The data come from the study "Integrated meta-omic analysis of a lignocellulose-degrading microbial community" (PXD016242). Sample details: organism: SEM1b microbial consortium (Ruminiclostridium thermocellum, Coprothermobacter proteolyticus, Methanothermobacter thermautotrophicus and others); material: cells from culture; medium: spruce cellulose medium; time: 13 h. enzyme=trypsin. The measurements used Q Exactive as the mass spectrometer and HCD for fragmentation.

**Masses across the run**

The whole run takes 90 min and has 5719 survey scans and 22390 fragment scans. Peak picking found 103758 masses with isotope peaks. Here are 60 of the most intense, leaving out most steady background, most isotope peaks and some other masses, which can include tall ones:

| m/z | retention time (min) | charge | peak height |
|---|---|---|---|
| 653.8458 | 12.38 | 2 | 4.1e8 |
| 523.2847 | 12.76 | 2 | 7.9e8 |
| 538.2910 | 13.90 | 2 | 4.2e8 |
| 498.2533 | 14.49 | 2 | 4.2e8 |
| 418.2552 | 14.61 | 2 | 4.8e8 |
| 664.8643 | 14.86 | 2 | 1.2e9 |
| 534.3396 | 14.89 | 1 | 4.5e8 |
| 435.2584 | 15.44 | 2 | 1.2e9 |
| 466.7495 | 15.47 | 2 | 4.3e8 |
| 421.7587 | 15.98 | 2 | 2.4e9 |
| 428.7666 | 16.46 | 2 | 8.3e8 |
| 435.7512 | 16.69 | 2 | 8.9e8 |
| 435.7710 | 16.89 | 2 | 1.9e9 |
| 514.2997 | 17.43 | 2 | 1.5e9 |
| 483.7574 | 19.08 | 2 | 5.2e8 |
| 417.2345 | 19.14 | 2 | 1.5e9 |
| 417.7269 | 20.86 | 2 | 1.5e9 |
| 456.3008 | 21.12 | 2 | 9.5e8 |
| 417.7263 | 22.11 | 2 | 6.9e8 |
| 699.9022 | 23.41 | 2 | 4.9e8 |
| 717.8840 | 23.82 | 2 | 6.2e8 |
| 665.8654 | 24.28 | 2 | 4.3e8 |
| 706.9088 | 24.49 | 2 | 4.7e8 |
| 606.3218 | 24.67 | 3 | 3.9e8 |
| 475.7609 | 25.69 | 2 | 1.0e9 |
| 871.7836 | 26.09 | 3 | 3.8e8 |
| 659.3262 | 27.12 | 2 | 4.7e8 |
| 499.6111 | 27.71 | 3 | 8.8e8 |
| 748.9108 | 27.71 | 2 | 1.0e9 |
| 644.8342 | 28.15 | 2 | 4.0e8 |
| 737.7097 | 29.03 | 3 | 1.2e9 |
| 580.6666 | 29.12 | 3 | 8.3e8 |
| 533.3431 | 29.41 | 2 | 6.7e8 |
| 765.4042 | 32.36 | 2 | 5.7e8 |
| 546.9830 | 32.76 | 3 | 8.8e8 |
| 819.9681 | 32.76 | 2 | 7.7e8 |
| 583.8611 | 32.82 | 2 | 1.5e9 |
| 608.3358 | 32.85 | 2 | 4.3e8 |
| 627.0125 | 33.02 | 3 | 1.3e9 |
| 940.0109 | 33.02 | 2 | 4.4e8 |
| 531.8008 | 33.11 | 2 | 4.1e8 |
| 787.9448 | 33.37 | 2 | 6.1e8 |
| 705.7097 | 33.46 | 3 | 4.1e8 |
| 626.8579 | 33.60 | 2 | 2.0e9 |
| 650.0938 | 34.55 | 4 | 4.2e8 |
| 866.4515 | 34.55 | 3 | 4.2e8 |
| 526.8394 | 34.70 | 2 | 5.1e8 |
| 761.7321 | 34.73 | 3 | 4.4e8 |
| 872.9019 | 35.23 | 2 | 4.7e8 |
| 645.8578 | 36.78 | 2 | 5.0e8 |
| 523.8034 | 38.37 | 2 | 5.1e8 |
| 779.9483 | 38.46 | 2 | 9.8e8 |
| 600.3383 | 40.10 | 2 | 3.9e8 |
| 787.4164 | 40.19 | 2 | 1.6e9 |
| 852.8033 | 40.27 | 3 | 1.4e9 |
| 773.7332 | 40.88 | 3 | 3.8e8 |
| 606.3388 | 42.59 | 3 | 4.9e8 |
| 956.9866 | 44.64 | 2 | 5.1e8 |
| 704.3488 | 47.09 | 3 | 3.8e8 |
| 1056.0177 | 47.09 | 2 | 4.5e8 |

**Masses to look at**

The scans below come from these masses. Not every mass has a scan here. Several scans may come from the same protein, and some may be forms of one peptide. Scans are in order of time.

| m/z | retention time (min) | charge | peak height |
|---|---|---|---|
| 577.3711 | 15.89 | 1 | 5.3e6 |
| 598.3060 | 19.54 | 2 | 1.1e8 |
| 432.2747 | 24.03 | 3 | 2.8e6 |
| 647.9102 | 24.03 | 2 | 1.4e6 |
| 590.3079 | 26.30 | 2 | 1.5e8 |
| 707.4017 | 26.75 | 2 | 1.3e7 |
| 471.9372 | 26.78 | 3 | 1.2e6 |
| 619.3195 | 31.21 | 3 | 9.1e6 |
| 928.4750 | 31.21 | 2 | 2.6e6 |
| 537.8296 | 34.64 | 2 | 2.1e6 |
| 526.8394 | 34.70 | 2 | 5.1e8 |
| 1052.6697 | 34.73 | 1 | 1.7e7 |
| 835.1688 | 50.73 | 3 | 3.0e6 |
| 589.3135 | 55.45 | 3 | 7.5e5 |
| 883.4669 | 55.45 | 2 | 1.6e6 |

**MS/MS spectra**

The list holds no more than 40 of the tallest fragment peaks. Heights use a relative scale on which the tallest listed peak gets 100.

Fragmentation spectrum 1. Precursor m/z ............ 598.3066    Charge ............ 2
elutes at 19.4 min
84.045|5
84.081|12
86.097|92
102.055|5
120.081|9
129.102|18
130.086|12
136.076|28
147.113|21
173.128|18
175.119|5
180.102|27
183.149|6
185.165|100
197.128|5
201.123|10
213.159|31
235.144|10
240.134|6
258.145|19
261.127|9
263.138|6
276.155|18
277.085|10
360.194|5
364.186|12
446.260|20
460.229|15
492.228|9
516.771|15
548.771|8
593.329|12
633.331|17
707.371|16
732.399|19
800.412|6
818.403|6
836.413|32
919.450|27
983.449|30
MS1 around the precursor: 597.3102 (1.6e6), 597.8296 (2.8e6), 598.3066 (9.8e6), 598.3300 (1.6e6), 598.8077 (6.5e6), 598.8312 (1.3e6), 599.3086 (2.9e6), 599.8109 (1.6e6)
Peaks accounted for: none
Leading candidate: none found

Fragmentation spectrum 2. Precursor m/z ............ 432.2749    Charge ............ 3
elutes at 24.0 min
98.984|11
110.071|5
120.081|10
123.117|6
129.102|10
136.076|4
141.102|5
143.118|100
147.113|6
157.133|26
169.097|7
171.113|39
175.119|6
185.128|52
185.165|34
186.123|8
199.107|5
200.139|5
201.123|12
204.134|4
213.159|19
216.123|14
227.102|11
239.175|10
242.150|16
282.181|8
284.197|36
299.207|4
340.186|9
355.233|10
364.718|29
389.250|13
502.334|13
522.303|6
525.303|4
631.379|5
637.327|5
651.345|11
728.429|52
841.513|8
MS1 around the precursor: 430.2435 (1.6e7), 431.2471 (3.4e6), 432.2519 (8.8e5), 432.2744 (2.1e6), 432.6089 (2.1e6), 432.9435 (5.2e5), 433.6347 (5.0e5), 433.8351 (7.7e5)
Peaks accounted for: 129.102 [y1-18], 143.118 [a2], 147.113 [y1], 157.133 [internal AL-28], 171.113 [b2], 185.128 [internal AL], 185.165 [internal LV-28], 186.123 [y2-18], 199.107 [internal PE-28], 204.134 [y2], 213.159 [internal LV], 227.102 [internal PE], 242.150 [b3], 284.197 [internal VAL], 299.207 [internal LK(+57.02)], 340.186 [internal IPE], 355.233 [b4], 364.718 [y6(2+)], 389.250 [y3], 502.334 [y4], 525.303 [internal PELK(+57.02)], 631.379 [y5], 728.429 [y6], 841.513 [y7]
Leading candidate: AVALVIPELK(+57.02)GK
Conf.: fairly confident
Other possibilities: AVALVLPELK(+57.02)GK (doubtful)
The sequence fits with Ile and with Leu.

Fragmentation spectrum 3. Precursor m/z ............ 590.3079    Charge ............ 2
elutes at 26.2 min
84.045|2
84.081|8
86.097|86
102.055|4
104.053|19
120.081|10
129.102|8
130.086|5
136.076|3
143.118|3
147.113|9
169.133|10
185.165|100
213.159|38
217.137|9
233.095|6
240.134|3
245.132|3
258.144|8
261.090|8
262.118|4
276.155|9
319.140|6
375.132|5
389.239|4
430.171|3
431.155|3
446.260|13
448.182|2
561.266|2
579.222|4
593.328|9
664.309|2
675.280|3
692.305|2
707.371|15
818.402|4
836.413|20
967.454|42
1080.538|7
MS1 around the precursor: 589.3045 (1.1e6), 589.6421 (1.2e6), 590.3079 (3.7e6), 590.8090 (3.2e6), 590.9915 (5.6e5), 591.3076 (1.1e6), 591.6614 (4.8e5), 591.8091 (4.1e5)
Peaks accounted for: none
Leading candidate: unidentified

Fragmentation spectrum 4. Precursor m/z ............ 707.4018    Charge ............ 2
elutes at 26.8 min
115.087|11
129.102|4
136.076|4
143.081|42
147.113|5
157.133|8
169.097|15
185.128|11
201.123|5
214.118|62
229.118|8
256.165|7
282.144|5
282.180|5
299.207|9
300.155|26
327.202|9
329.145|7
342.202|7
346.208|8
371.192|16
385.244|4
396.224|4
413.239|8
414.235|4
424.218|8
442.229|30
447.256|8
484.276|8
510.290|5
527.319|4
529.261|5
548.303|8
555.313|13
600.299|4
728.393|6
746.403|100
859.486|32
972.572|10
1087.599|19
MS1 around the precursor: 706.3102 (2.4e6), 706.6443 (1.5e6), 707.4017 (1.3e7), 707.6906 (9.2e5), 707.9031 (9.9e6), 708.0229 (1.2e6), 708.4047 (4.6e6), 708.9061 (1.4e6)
Peaks accounted for: 115.087 [a2], 129.102 [y1-18], 143.081 [b2], 147.113 [y1], 157.133 [internal AL-28], 185.128 [internal AL], 201.123 [y2-17], 214.118 [b3], 229.118 [internal LN(+0.98)], 256.165 [internal AAL], 299.207 [a4], 300.155 [internal ALN(+0.98)], 327.202 [b4], 342.202 [internal LN(+0.98)I], 346.208 [y4], 371.192 [internal AALN(+0.98)], 413.239 [internal ALN(+0.98)I], 414.235 [a5], 424.218 [b5-18], 442.229 [b5], 447.256 [y5], 527.319 [a6], 529.261 [internal PTTTGA], 548.303 [y6], 555.313 [b6], 728.393 [y8-18], 746.403 [y8], 859.486 [y9], 972.572 [y10], 1087.599 [y11]
Leading candidate: AAALN(+0.98)IIPTTTGAAK
Conf.: confident

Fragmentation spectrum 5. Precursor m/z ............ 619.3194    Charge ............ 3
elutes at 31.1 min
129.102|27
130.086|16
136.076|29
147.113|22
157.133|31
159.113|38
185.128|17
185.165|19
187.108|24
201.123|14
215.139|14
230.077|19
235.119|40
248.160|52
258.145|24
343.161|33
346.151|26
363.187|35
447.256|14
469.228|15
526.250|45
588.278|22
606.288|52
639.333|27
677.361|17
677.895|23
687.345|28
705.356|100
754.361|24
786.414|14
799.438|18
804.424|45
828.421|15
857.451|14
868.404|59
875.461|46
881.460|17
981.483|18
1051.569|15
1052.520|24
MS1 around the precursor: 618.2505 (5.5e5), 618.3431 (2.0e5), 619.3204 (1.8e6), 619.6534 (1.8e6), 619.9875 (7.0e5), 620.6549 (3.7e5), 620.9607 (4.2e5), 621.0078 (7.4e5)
Peaks accounted for: 129.102 [y1-18], 130.086 [y1-17], 136.076 [Y immonium], 147.113 [y1], 157.133 [internal AI-28], 185.128 [internal AI], 230.077 [internal ND], 235.119 [b2], 248.160 [y2], 343.161 [internal IND], 346.151 [b3-18], 363.187 [y3], 526.250 [y4], 639.333 [y5], 677.361 [a6], 687.345 [b6-18], 705.356 [b6], 754.361 [y6], 786.414 [b7-18], 804.424 [b7], 857.451 [b8-18], 868.404 [y7], 875.461 [b8], 981.483 [y8], 1052.520 [y9]
Leading candidate: HPEIDIVAINDLYDTK
Conf.: confident

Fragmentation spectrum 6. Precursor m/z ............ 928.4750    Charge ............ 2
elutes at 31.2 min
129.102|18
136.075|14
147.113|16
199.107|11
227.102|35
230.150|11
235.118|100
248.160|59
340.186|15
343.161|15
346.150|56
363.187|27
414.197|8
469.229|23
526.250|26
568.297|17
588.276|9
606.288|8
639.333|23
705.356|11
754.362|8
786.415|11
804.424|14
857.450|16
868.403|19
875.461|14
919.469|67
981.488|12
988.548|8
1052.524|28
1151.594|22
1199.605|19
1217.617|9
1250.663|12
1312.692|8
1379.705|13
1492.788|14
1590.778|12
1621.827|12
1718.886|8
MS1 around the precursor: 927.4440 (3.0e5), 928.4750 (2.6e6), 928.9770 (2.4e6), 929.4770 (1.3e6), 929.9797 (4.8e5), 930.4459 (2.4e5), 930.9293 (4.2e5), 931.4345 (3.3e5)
The same neutral mass as scan 5, in a different charge state and at about the same time. Recurring here: that scan's y2, y3, y4, y5, y6, y7, y8 and y9.
Peaks accounted for: 129.102 [y1-18], 136.075 [Y immonium], 147.113 [y1], 199.107 [internal PE-28], 227.102 [internal PE], 230.150 [y2-18], 235.118 [b2], 248.160 [y2], 340.186 [internal PEI], 343.161 [internal IND], 346.150 [b3-18], 363.187 [y3], 414.197 [internal AIND], 526.250 [y4], 568.297 [internal PEIDI], 639.333 [y5], 705.356 [b6], 754.362 [y6], 786.415 [b7-18], 804.424 [b7], 857.450 [b8-18], 868.403 [y7], 875.461 [b8], 919.469 [precursor-18(2+)], 981.488 [y8], 988.548 [b9], 1052.524 [y9], 1151.594 [y10], 1199.605 [b11-18], 1217.617 [b11], 1312.692 [b12-18], 1379.705 [y12], 1492.788 [y13], 1590.778 [b14-18], 1621.827 [y14], 1718.886 [y15]
Leading candidate: HPEIDIVAINDLYDTK
Conf.: confident

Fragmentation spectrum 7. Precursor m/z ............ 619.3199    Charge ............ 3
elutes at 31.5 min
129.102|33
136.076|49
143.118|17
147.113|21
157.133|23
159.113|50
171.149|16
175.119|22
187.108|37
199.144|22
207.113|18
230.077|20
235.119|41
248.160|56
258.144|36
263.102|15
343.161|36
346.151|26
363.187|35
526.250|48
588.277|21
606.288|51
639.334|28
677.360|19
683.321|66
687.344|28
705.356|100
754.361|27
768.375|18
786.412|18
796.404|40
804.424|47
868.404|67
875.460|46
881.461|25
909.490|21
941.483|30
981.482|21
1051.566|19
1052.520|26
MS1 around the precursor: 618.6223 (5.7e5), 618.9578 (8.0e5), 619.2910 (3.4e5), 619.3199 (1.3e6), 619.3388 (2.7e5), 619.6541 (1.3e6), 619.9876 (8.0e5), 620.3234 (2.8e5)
The same precursor as scan 5 and at about the same time. The peaks in common include scan 5's y2, y3, y4, y5, y6, y7, y8 and y9.
Peaks accounted for: 129.102 [y1-18], 136.076 [Y immonium], 147.113 [y1], 230.077 [internal ND], 235.119 [b2], 248.160 [y2], 343.161 [internal IND], 346.151 [b3-18], 363.187 [y3], 526.250 [y4], 639.334 [y5], 677.360 [a6], 687.344 [b6-18], 705.356 [b6], 754.361 [y6], 786.412 [b7-18], 804.424 [b7], 868.404 [y7], 875.460 [b8], 981.482 [y8], 1052.520 [y9]
Leading candidate: HPEIDIVAINDLYDTK
Conf.: confident

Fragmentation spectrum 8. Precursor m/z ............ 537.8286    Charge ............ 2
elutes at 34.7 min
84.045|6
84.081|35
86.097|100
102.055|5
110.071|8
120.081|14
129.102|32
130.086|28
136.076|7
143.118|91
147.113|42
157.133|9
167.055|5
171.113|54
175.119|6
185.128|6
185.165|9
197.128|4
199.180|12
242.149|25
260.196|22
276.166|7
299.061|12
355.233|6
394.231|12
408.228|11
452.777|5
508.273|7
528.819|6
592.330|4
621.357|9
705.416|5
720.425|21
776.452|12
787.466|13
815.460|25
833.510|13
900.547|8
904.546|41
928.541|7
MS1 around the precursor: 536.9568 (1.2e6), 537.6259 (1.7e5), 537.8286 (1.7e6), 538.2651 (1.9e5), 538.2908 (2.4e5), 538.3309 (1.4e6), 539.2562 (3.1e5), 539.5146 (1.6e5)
Compared with scan 2, this peptide measures about 220.16 Da lighter. Recurring here: scan 2's b2, b3, b4 and y1. Moved by the same mass: scan 2's y6 to 508.273 (y4 here), y7 to 621.357 (y5 here).
Peaks accounted for: 84.081 [K-17 immonium], 86.097 [L/I immonium], 129.102 [y1-18], 130.086 [y1-17], 143.118 [a2], 147.113 [y1], 157.133 [internal AL-28], 171.113 [b2], 185.128 [internal AL], 242.149 [b3], 260.196 [y2], 355.233 [b4], 452.777 [y8(2+)], 508.273 [y4], 528.819 [precursor-18(2+)], 621.357 [y5], 720.425 [y6], 787.466 [a8], 815.460 [b8], 833.510 [y7], 900.547 [a9], 904.546 [y8], 928.541 [b9]
Leading candidate: AVALVIPELK with a sodium ion in place of a proton (+21.982 Da) (unlocalised)
Conf.: fairly confident
Other possibilities: AVALVLPELK with a sodium ion in place of a proton (+21.982 Da); the site is not settled (doubtful)
The sequence fits with Ile and with Leu.

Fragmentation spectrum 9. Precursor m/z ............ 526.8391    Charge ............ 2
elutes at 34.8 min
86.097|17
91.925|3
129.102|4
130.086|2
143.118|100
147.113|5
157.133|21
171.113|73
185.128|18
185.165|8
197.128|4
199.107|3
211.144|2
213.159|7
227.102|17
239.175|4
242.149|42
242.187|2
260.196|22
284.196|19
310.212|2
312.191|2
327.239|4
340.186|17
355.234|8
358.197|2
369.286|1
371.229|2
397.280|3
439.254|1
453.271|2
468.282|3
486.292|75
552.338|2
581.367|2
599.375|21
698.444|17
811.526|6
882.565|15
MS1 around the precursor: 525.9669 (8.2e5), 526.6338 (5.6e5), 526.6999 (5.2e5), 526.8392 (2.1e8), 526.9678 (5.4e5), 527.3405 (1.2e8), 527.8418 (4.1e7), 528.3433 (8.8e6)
Against scan 8, this peptide measures about 21.98 Da lighter. Shared peaks include scan 8's b2, b3, b4, y1 and y2. Moved by the same mass: scan 8's y4 to 486.292, y5 to 599.375, y6 to 698.444, y7 to 811.526, y8 to 882.565.
Peaks accounted for: 86.097 [L/I immonium], 129.102 [y1-18], 130.086 [y1-17], 143.118 [a2], 147.113 [y1], 157.133 [internal AL-28], 171.113 [b2], 185.128 [internal AL], 185.165 [internal LV-28], 199.107 [internal PE-28], 211.144 [internal IP], 213.159 [internal LV], 227.102 [internal PE], 242.149 [b3], 242.187 [y2-18], 260.196 [y2], 284.196 [internal VAL], 310.212 [internal VIP], 327.239 [a4], 340.186 [internal IPE], 355.234 [b4], 371.229 [y3-18], 397.280 [internal ALVI], 439.254 [internal VIPE], 453.271 [internal IPEL], 468.282 [y4-18], 486.292 [y4], 581.367 [y5-18], 599.375 [y5], 698.444 [y6], 811.526 [y7], 882.565 [y8]
Leading candidate: AVALVIPELK
Conf.: fairly confident
Other possibilities: AVALVLPELK (doubtful)
The sequence fits with Ile and with Leu.

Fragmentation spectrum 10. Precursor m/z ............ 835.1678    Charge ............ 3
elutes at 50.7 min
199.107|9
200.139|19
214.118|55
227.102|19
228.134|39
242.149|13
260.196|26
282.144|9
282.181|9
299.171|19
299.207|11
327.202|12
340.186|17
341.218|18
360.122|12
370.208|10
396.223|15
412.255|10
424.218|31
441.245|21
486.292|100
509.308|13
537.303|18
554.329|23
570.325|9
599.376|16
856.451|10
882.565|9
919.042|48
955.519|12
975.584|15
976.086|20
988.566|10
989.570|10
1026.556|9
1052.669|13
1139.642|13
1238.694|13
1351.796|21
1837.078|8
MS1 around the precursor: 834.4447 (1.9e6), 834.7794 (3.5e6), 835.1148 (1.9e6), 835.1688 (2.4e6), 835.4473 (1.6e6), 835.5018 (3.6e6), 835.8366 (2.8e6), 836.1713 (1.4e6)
Peaks accounted for: 199.107 [internal PT], 200.139 [internal LN-28], 214.118 [b3], 227.102 [internal PE], 228.134 [internal LN], 242.149 [internal AVA], 260.196 [y2], 299.171 [internal ALN], 299.207 [a4], 327.202 [b4], 340.186 [internal IPE], 341.218 [internal LNI], 370.208 [internal AALN], 412.255 [internal ALNI], 424.218 [b5-17], 441.245 [b5], 486.292 [y4], 537.303 [b6-17], 554.329 [b6], 599.376 [y5], 882.565 [y8], 919.042 [y18(2+)], 975.584 [y19(2+)], 976.086 [y19(2+) M+1], 1052.669 [y10], 1837.078 [y18]
Leading candidate: AAALNIIPTTTGAAK(+57.02)AVALVIPELK
Conf.: doubtful

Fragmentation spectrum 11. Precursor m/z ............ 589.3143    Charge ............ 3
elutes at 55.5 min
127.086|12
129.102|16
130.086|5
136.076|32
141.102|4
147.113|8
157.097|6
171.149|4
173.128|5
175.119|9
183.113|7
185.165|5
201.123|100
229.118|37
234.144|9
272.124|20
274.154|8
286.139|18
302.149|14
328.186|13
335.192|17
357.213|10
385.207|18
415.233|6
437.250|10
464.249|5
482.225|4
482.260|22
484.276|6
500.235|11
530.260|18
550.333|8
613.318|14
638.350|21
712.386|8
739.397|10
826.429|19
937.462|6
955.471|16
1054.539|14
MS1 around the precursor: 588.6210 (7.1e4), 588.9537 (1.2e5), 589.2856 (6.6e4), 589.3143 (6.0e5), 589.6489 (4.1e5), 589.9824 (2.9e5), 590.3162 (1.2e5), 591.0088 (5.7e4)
Peaks accounted for: 129.102 [y1-18], 130.086 [y1-17], 147.113 [y1], 157.097 [internal GV], 201.123 [a2], 229.118 [b2], 234.144 [y2], 272.124 [internal GVD], 286.139 [b3], 328.186 [internal VDI], 335.192 [y3], 357.213 [a4], 385.207 [b4], 464.249 [y4-18], 482.225 [b5-18], 482.260 [y4], 500.235 [b5], 613.318 [b6], 638.350 [y6], 712.386 [b7], 739.397 [y7], 826.429 [y8], 937.462 [y9-18], 955.471 [y9], 1054.539 [y10]
Leading candidate: DLGVDIVVESTGVFTSK
Conf.: confident

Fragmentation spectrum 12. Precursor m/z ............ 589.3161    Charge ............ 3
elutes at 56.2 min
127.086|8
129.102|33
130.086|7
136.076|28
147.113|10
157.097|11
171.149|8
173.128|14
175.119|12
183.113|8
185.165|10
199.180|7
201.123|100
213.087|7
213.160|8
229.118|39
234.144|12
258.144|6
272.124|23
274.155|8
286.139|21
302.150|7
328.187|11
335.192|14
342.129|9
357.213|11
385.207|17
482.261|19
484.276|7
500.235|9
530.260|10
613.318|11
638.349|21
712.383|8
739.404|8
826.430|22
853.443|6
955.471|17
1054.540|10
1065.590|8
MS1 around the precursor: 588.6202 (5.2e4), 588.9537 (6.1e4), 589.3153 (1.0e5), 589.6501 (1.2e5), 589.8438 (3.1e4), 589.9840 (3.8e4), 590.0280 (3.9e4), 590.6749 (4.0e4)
Same precursor as scan 11. The peaks in common include scan 11's y2, y3, y4, y6, y7, y8, y9 and y10.
Peaks accounted for: 129.102 [y1-18], 130.086 [y1-17], 147.113 [y1], 157.097 [internal GV], 185.165 [internal IV-28], 201.123 [a2], 213.160 [internal IV], 229.118 [b2], 234.144 [y2], 258.144 [a3], 272.124 [internal GVD], 286.139 [b3], 328.187 [internal VDI], 335.192 [y3], 357.213 [a4], 385.207 [b4], 482.261 [y4], 500.235 [b5], 613.318 [b6], 638.349 [y6], 712.383 [b7], 739.404 [y7], 826.430 [y8], 955.471 [y9], 1054.540 [y10]
Leading candidate: DLGVDIVVESTGVFTSK
Conf.: confident

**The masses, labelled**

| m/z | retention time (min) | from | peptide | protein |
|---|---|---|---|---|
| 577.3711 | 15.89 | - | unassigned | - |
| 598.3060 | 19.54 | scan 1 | unassigned | - |
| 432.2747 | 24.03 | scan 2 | AVALVIPELK(+57.02)GK | gapA |
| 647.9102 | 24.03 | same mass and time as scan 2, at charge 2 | AVALVIPELK(+57.02)GK | gapA |
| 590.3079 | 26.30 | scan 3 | unassigned | - |
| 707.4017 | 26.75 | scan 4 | AAALN(+0.98)IIPTTTGAAK | gapA |
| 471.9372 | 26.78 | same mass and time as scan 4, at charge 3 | AAALN(+0.98)IIPTTTGAAK | gapA |
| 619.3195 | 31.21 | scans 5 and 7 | HPEIDIVAINDLYDTK | gapA |
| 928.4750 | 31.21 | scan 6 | HPEIDIVAINDLYDTK | gapA |
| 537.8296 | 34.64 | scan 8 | AVALVIPELK plus a sodium ion in place of a proton (+21.982 Da), site not determined | gapA |
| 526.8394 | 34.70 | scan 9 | AVALVIPELK | gapA |
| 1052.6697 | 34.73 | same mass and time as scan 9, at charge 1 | AVALVIPELK | gapA |
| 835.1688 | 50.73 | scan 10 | AAALNIIPTTTGAAK(+57.02)AVALVIPELK (only a guess) | gapA, if the peptide is right |
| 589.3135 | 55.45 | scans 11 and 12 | DLGVDIVVESTGVFTSK | gapA |
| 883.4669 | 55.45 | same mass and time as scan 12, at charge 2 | DLGVDIVVESTGVFTSK | gapA |

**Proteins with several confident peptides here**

- Scans 2, 4, 5, 6, 7, 8, 9, 11 and 12: 5 peptides of Glyceraldehyde-3-phosphate dehydrogenase (gapA, F4LQV2, Tepidanaerobacter acetatoxydans). These scans cover residues 25-40, 88-104 and 202-228 of its 337 residues. Scan 10 may belong here too.